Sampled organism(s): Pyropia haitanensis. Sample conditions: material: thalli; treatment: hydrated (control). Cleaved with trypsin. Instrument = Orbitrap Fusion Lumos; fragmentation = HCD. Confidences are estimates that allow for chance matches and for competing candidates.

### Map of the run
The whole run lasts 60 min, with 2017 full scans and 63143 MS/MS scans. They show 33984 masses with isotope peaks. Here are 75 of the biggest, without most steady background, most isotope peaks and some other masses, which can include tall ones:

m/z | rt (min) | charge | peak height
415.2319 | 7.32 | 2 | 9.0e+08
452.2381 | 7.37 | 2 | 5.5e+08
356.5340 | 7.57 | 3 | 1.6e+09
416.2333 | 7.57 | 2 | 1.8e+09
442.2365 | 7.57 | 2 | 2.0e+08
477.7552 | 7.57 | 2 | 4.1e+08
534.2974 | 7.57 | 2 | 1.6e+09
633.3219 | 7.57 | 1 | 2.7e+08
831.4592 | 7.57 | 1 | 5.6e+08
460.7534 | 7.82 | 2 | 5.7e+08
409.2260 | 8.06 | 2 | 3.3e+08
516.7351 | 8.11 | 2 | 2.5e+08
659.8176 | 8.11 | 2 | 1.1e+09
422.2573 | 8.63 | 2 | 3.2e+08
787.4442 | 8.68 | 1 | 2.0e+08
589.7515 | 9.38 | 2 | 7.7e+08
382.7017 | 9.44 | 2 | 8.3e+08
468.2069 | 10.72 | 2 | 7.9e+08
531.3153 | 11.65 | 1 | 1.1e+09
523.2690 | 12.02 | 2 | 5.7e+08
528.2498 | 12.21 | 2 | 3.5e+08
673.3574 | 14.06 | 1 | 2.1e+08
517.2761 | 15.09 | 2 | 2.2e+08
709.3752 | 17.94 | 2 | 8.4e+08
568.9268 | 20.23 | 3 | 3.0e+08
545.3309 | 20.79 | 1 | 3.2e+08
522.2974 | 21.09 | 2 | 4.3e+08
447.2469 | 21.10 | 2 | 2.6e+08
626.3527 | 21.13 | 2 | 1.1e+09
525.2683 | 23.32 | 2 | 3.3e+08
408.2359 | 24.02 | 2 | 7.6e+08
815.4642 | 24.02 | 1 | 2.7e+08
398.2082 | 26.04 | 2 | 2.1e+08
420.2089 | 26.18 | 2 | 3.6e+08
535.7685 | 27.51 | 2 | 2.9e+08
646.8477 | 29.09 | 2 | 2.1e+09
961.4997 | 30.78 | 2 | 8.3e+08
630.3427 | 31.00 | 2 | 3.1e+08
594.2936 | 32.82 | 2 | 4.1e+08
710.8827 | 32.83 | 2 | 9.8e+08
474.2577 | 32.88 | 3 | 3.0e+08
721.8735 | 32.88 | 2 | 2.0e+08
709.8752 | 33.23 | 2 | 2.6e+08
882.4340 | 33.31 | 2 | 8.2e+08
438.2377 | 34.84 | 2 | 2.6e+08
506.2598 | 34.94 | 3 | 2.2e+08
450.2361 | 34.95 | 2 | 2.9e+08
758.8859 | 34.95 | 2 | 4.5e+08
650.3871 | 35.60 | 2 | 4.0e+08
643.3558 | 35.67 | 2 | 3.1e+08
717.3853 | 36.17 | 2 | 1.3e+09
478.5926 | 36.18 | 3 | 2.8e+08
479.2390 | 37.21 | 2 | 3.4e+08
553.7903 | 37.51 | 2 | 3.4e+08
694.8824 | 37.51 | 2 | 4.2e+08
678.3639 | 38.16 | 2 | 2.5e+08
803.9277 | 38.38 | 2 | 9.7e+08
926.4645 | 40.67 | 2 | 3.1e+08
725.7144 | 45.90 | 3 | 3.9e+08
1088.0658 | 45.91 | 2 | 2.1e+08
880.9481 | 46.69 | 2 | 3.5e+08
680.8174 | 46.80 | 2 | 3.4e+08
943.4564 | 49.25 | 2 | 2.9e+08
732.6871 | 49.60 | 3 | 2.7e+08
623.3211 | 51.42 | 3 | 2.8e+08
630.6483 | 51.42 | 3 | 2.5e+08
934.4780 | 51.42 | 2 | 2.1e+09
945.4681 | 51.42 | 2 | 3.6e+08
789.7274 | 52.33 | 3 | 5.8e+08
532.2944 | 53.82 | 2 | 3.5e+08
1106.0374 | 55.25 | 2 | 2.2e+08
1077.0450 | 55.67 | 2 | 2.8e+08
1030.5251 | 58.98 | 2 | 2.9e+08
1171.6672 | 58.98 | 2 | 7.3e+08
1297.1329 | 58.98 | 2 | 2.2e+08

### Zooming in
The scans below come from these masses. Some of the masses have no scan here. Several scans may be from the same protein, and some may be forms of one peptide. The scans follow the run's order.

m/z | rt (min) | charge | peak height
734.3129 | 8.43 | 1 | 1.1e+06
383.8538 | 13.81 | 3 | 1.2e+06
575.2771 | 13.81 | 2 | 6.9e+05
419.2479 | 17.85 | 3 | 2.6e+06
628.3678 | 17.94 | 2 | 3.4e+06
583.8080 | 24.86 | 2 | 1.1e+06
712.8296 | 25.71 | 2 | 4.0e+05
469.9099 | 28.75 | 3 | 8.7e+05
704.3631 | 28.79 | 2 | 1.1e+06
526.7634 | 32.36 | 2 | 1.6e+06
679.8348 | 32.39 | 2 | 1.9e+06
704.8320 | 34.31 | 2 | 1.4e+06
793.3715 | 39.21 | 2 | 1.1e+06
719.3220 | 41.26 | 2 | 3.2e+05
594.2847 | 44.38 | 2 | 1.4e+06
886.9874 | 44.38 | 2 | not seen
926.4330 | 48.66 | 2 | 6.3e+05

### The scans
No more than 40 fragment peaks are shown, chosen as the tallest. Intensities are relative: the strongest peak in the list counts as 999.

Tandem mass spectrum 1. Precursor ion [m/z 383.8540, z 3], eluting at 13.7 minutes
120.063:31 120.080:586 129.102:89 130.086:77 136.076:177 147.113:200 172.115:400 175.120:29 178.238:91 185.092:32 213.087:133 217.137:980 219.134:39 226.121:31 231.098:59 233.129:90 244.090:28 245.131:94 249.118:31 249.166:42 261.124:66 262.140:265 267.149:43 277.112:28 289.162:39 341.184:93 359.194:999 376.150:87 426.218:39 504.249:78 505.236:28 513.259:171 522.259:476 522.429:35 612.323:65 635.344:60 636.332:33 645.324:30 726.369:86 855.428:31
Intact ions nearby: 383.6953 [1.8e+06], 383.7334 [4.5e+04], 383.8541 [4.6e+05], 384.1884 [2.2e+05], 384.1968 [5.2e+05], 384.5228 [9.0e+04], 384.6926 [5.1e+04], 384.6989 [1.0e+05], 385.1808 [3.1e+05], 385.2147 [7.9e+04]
Matched peaks:
m/z 120.080: immonium F
m/z 175.120: y1
m/z 267.149: a2
m/z 289.162: y2
m/z 426.218: y3
m/z 513.259: y4
m/z 612.323: y5
m/z 726.369: y6
Sequences that fit:
1) FFENVSHNR (confidence 0.99)
Protein: Uncharacterized protein (I4F81_004652, A0ACC3BWK5, Pyropia yezoensis)

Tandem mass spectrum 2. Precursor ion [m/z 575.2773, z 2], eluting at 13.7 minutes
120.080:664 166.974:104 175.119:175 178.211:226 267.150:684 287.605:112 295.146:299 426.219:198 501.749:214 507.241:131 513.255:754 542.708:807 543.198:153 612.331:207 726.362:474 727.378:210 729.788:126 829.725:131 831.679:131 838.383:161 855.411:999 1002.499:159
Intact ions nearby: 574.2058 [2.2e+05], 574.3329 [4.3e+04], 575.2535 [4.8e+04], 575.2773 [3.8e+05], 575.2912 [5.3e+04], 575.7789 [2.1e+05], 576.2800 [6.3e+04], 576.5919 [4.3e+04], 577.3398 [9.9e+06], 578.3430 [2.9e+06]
Same neutral mass as scan 1, in a different charge state and at about the same time. The peaks in common include scan 1's y1, y3, y4, y5 and y6.
Matched peaks:
m/z 120.080: immonium F
m/z 175.119: y1
m/z 267.150: a2
m/z 295.146: b2
m/z 426.219: y3
m/z 501.749: y8 2+
m/z 513.255: y4
m/z 612.331: y5
m/z 726.362: y6
m/z 838.383: y7-NH3
m/z 855.411: y7
Sequences that fit:
1) FFENVSHNR (confidence 0.99)
Protein: Uncharacterized protein (I4F81_004652, A0ACC3BWK5, Pyropia yezoensis)

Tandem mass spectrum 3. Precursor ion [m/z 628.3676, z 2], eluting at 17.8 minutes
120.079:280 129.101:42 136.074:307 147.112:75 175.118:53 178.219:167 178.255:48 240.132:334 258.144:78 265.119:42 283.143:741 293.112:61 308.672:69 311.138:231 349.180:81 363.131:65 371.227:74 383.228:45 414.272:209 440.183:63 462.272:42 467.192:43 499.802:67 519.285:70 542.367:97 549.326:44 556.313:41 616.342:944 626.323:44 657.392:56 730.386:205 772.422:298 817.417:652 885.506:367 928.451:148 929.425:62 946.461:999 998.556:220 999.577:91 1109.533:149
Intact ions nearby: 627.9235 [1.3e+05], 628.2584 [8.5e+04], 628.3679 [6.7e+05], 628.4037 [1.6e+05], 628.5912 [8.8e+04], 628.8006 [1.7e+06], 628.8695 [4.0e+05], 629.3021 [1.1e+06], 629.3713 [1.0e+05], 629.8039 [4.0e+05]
Matched peaks:
m/z 129.101: y1-H2O
m/z 147.112: y1
m/z 240.132: b3-H2O
m/z 258.144: b3
m/z 371.227: b4
m/z 414.272: y4
m/z 499.802: y9 2+
m/z 542.367: y5
m/z 549.326: y10 2+
m/z 657.392: y6
m/z 772.422: y7
m/z 885.506: y8
Sequences that fit:
1) GTVLIDDKPAVK (confidence 0.99)
Protein: Uncharacterized protein (I4F81_009066, A0ACC3C8J7, Pyropia yezoensis)
Looks chimeric with: FYESNPGLSSR, charge 2, m/z 628.80; its peaks: y1 175.118, b2 311.138, y3 349.180, b3 440.183, y5 519.285, y6 616.342, y7 730.386, y8 817.417, y9 946.461

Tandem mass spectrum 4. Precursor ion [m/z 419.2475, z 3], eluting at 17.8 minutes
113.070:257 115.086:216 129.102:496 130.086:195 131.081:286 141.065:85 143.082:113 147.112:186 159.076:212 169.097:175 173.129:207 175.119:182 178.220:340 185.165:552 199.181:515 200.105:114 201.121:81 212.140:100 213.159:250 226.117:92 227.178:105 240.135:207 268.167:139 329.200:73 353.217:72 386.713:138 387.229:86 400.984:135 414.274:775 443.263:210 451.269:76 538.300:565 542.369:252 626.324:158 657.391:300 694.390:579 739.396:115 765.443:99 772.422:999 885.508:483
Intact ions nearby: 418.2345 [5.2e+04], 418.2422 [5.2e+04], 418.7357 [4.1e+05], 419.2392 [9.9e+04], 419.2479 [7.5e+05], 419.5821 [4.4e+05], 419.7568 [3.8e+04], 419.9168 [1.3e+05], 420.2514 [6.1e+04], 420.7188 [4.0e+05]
Same neutral mass as scan 3, at another charge and at about the same time. The peaks in common include scan 3's y1, y4, y5, y6, y7 and y8.
Matched peaks:
m/z 129.102: y1-H2O
m/z 130.086: y1-NH3
m/z 131.081: a2
m/z 141.065: b2-H2O
m/z 147.112: y1
m/z 159.076: b2
m/z 169.097: internal-PA
m/z 185.165: internal-VL-CO
m/z 213.159: internal-VL
m/z 240.135: b3-H2O
m/z 268.167: internal-PAV
m/z 329.200: y6 2+
m/z 353.217: b4-H2O
m/z 386.713: y7 2+
m/z 414.274: y4
m/z 443.263: y8 2+
m/z 542.369: y5
m/z 657.391: y6
m/z 772.422: y7
m/z 885.508: y8
Sequences that fit:
1) GTVLIDDKPAVK (confidence 0.99)
Protein: Uncharacterized protein (I4F81_009066, A0ACC3C8J7, Pyropia yezoensis)

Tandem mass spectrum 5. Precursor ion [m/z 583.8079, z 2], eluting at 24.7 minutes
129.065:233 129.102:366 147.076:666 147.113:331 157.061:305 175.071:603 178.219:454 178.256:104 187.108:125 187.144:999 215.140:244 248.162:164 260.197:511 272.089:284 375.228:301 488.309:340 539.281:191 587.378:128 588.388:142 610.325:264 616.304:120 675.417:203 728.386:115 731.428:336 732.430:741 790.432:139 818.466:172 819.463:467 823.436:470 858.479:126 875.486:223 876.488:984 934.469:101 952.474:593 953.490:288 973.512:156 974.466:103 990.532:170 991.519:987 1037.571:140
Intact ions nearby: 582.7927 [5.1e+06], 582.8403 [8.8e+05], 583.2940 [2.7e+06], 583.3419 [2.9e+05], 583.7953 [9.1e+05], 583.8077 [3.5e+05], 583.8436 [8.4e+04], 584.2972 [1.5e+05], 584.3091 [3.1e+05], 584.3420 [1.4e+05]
Matched peaks:
m/z 129.102: y1-H2O
m/z 147.113: y1
m/z 187.144: a2
m/z 215.140: b2
m/z 248.162: y2
m/z 539.281: y5
m/z 610.325: y6
m/z 823.436: y9
m/z 934.469: y10-H2O
m/z 952.474: y10
Sequences that fit:
1) TLEGGVASGFTK (confidence 0.99)
Protein: Uncharacterized protein (I4F81_006535, A0ACC3C292, Pyropia yezoensis)
Looks chimeric with: SSDGSGSVLDIK, charge 2, m/z 582.79; its peaks: b2 175.071, y2 260.197, y3 375.228, y4 488.309, y5 587.378, y7 731.428, y8 818.466, y9 875.486

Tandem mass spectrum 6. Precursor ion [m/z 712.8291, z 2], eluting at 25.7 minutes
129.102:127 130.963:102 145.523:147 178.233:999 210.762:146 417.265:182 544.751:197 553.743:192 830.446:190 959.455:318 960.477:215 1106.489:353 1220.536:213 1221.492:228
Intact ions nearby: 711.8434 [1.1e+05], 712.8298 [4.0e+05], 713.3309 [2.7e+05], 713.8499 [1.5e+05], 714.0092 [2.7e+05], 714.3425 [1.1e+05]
Matched peaks:
m/z 417.265: b3
m/z 544.751: b10-H2O 2+
m/z 553.743: b10 2+
m/z 959.455: b9
m/z 1106.489: b10
m/z 1220.536: b11
Sequences that fit:
1) LRFPGDGSEM(+15.99)NVS (confidence 0.90)
Protein: Uncharacterized protein (I4F81_004652, A0ACC3BWK5, Pyropia yezoensis)

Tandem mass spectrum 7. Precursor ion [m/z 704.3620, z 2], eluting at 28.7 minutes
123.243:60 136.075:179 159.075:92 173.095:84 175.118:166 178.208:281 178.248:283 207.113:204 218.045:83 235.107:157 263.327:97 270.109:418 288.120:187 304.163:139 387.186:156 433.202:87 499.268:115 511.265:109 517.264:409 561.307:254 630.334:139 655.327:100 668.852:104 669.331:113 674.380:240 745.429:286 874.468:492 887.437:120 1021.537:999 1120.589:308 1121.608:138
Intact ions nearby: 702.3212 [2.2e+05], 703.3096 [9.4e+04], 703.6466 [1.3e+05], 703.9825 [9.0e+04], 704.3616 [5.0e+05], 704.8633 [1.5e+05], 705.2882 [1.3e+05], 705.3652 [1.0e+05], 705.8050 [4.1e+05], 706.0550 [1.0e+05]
Matched peaks:
m/z 159.075: b2
m/z 175.118: y1
m/z 270.109: b3-H2O
m/z 288.120: b3
m/z 304.163: y2
m/z 387.186: b4
m/z 433.202: y3
m/z 511.265: y8 2+
m/z 561.307: y4
m/z 668.852: y11 2+
m/z 674.380: y5
m/z 745.429: y6
m/z 874.468: y7
m/z 1021.537: y8
m/z 1120.589: y9
Sequences that fit:
1) ASEVFEAIKEER (confidence 0.99)
Protein: Uncharacterized protein (I4F81_006535, A0ACC3C292, Pyropia yezoensis)

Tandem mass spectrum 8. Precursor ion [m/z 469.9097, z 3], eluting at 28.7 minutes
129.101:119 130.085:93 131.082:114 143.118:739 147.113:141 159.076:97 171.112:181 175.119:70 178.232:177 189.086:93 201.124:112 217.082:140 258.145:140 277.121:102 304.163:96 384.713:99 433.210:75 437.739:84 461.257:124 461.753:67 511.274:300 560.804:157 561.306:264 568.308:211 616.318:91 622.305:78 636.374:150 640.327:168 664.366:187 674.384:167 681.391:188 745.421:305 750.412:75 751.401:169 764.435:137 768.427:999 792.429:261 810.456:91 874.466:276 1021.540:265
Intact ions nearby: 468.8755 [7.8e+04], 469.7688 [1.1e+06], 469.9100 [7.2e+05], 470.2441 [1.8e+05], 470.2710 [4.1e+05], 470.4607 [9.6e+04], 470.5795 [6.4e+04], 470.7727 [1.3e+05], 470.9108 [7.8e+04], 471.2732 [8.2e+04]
Same neutral mass as scan 7, in a different charge state and at about the same time. Shared peaks include that scan's y2, y3, y4, y5, y6, y7, y8 and y8 2+.
Matched peaks:
m/z 131.082: a2
m/z 159.076: b2
m/z 175.119: y1
m/z 304.163: y2
m/z 433.210: y3
m/z 437.739: y7 2+
m/z 511.274: y8 2+
m/z 560.804: y9 2+
m/z 561.306: y4
m/z 616.318: y10-H2O 2+
m/z 674.384: y5
m/z 745.421: y6
m/z 874.466: y7
m/z 1021.540: y8
Sequences that fit:
1) ASEVFEAIKEER (confidence 0.99)
Protein: Uncharacterized protein (I4F81_006535, A0ACC3C292, Pyropia yezoensis)

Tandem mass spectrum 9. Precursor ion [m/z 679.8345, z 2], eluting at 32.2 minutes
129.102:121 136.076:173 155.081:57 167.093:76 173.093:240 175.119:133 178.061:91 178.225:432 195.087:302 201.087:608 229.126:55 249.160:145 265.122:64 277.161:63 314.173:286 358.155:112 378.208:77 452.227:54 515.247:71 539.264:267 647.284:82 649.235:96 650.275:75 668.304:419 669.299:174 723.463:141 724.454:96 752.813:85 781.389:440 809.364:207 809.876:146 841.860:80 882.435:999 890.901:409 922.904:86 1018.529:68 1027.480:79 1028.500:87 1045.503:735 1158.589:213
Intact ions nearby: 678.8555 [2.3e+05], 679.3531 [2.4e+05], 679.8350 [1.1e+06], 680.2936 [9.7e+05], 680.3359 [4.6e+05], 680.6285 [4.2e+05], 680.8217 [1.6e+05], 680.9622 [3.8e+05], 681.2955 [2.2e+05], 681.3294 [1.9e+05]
Matched peaks:
m/z 136.076: immonium Y
m/z 173.093: a2
m/z 175.119: y1
m/z 201.087: b2
m/z 265.122: internal-YT
m/z 314.173: b3
m/z 452.227: y3
m/z 539.264: y4
m/z 668.304: y5
m/z 781.389: y6
m/z 882.435: y7
m/z 1027.480: y8-H2O
m/z 1045.503: y8
m/z 1158.589: y9
Sequences that fit:
1) AELYTLESNYR (confidence 0.99)
Protein: Uncharacterized protein (I4F81_004652, A0ACC3BWK5, Pyropia yezoensis)

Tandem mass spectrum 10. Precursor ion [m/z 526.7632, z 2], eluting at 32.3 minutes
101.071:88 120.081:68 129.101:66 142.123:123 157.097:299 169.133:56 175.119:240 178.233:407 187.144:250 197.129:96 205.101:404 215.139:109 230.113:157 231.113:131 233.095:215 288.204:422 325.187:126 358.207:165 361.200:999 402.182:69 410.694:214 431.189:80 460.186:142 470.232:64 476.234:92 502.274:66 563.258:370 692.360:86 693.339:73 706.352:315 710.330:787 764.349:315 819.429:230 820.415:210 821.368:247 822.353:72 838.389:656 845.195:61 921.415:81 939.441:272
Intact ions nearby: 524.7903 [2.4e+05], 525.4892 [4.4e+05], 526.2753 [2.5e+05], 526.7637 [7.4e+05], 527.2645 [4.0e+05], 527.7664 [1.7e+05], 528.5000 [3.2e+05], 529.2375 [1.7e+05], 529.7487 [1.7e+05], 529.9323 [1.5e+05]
Matched peaks:
m/z 101.071: immonium Q
m/z 120.081: immonium F
m/z 175.119: y1
m/z 187.144: a2
m/z 197.129: b2-H2O
m/z 215.139: b2
m/z 230.113: internal-TQ
m/z 325.187: b3-H2O
m/z 361.200: y2
m/z 410.694: y6-H2O 2+
m/z 476.234: y3
m/z 563.258: y4
m/z 710.330: y5
m/z 821.368: y6-NH3
m/z 838.389: y6
m/z 921.415: y7-H2O
m/z 939.441: y7
Sequences that fit:
1) LTQFSDWR (confidence 0.99)
Protein: Uncharacterized protein (I4F81_009066, A0ACC3C8J7, Pyropia yezoensis)

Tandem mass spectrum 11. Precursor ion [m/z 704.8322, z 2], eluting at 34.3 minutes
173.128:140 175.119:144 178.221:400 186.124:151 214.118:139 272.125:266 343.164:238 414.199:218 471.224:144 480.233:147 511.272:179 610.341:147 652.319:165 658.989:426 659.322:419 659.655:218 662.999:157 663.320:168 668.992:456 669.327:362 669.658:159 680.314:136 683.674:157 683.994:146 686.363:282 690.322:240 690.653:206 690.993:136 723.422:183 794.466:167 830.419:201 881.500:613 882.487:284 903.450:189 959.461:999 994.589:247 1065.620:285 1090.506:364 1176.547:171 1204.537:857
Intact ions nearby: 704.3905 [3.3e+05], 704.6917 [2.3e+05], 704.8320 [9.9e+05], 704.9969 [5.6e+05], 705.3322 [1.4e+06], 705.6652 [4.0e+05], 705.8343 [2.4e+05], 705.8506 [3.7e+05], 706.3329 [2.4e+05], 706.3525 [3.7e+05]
Compared with scan 6, the neutral mass is about 15.99 Da lighter. Shared peaks include scan 6's b9. Moved by the same mass: that scan's b10 to 1090.506, b11 to 1204.537.
Matched peaks:
m/z 471.224: b9-H2O 2+
m/z 480.233: b9 2+
m/z 652.319: b12 2+
m/z 669.327: b6-NH3
m/z 686.363: b6
m/z 830.419: b8
m/z 959.461: b9
m/z 1090.506: b10
m/z 1176.547: a11
m/z 1204.537: b11
Sequences that fit:
1) LRFPGDGSEMNVS (confidence 0.99)
Protein: Uncharacterized protein (I4F81_004652, A0ACC3BWK5, Pyropia yezoensis)
Looks chimeric with: AAEAALSALVHQAR, charge 2, m/z 704.39; its peaks: y1 175.119, b3 272.125, b4 343.164, b5 414.199, y4 511.272, y5 610.341, y7 794.466, y8 881.500, y9 994.589, y10 1065.620

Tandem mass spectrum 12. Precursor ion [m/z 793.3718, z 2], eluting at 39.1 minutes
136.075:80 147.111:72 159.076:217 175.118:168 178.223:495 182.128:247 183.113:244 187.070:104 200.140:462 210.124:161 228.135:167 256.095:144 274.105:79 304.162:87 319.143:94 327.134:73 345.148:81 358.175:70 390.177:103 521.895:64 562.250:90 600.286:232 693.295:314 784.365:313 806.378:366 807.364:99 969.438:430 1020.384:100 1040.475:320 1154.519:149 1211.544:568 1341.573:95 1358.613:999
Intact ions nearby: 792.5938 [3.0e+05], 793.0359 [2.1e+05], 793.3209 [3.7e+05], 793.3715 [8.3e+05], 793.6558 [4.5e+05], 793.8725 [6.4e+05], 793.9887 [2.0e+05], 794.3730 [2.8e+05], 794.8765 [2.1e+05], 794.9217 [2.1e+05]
Matched peaks:
m/z 136.075: immonium Y
m/z 175.118: y1
m/z 200.140: a2
m/z 210.124: b2-H2O
m/z 228.135: b2
m/z 304.162: y2
m/z 319.143: internal-FGN
m/z 358.175: b3-NH3
m/z 390.177: internal-FGNA
m/z 562.250: y4
m/z 600.286: b6-NH3
m/z 693.295: y5
m/z 784.365: precursor-H2O 2+
m/z 806.378: y6
m/z 969.438: y7
m/z 1040.475: y8
m/z 1154.519: y9
m/z 1211.544: y10
m/z 1341.573: y11-NH3
m/z 1358.613: y11
Sequences that fit:
1) QVFGNAYIMEEER (confidence 0.50)
2) QVFGNAYLMEEER (confidence 0.50)
The I/L forms fit the peaks equally well.
Protein: Uncharacterized protein (I4F81_004652, A0ACC3BWK5, Pyropia yezoensis)

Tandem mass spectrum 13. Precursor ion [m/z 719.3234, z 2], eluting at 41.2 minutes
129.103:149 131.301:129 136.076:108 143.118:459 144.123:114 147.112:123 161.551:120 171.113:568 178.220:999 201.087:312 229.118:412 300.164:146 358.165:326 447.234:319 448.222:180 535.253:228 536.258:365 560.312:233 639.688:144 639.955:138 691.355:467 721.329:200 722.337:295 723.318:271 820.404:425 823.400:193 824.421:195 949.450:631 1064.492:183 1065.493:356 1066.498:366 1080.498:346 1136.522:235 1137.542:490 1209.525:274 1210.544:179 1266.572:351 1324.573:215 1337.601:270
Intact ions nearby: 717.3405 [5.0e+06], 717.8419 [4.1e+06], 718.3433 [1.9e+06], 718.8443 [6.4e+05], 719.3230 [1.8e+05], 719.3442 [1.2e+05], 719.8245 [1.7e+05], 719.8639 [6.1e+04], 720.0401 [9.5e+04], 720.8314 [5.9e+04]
Matched peaks:
m/z 229.118: b2
m/z 358.165: b3
m/z 447.234: y4
m/z 560.312: y5
m/z 691.355: y6
m/z 820.404: y7
m/z 949.450: y8
m/z 1080.498: y9
m/z 1209.525: y10
m/z 1324.573: y11
Sequences that fit:
1) IDEMEEMLTGNR (confidence 0.99)
Protein: Uncharacterized protein (I4F81_003593, A0ACC3BT12, Pyropia yezoensis)

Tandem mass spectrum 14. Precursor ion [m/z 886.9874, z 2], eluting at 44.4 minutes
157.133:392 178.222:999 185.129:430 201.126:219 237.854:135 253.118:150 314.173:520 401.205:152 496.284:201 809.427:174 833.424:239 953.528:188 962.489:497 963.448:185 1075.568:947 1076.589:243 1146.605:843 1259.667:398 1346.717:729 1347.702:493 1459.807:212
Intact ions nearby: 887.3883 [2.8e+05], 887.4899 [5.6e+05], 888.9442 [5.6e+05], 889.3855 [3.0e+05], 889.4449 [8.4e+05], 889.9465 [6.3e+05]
Matched peaks: none made
Sequences that fit: unassigned

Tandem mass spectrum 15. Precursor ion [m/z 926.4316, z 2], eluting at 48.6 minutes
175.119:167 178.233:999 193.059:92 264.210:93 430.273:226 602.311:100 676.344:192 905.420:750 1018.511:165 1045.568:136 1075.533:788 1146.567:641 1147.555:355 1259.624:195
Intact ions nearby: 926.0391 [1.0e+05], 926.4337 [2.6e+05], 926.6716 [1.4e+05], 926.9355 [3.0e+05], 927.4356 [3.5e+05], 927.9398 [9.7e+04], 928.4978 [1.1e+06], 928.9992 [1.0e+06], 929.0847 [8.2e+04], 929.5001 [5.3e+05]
Matched peaks:
m/z 175.119: y1
m/z 430.273: y4
m/z 676.344: y6
m/z 905.420: y9
m/z 1018.511: y10
m/z 1075.533: y11
m/z 1146.567: y12
m/z 1259.624: y13
Sequences that fit:
1) FEDSNLAGIGGDMDAALR (confidence 0.90)
Protein: Uncharacterized protein (I4F81_006535, A0ACC3C292, Pyropia yezoensis)

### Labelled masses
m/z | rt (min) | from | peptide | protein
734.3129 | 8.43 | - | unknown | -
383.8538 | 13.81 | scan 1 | FFENVSHNR | Uncharacterized protein (A0ACC3BWK5)
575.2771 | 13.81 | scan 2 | FFENVSHNR | Uncharacterized protein (A0ACC3BWK5)
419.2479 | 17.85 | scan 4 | GTVLIDDKPAVK | Uncharacterized protein (A0ACC3C8J7)
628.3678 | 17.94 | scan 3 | GTVLIDDKPAVK | Uncharacterized protein (A0ACC3C8J7)
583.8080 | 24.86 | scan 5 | TLEGGVASGFTK | Uncharacterized protein (A0ACC3C292)
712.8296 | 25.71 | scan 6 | LRFPGDGSEM(+15.99)NVS | Uncharacterized protein (A0ACC3BWK5)
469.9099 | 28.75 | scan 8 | ASEVFEAIKEER | Uncharacterized protein (A0ACC3C292)
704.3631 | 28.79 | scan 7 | ASEVFEAIKEER | Uncharacterized protein (A0ACC3C292)
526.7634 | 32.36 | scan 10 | LTQFSDWR | Uncharacterized protein (A0ACC3C8J7)
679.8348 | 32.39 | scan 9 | AELYTLESNYR | Uncharacterized protein (A0ACC3BWK5)
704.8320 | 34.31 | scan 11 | LRFPGDGSEMNVS | Uncharacterized protein (A0ACC3BWK5)
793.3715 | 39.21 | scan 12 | QVFGNAYIMEEER (I or L uncertain) | Uncharacterized protein (A0ACC3BWK5)
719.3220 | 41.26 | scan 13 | IDEMEEMLTGNR | Uncharacterized protein (A0ACC3BT12)
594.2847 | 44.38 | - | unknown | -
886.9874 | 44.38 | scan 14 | unknown | -
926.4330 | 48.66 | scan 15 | FEDSNLAGIGGDMDAALR | Uncharacterized protein (A0ACC3C292)

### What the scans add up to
- Scans 1, 2, 6, 9, 11 and 12: 4 peptides of Uncharacterized protein (I4F81_004652, A0ACC3BWK5, Pyropia yezoensis). These scans cover residues 94-117, 140-148 and 522-534 of its 534 residues.
- Scans 3, 4 and 10: 2 peptides of Uncharacterized protein (I4F81_009066, A0ACC3C8J7, Pyropia yezoensis). These scans cover residues 237-248 and 275-282 of its 293 residues.
- Scans 5, 7, 8 and 15: 3 peptides of Uncharacterized protein (I4F81_006535, A0ACC3C292, Pyropia yezoensis). These scans cover residues 9-26, 144-155 and 217-228 of its 378 residues.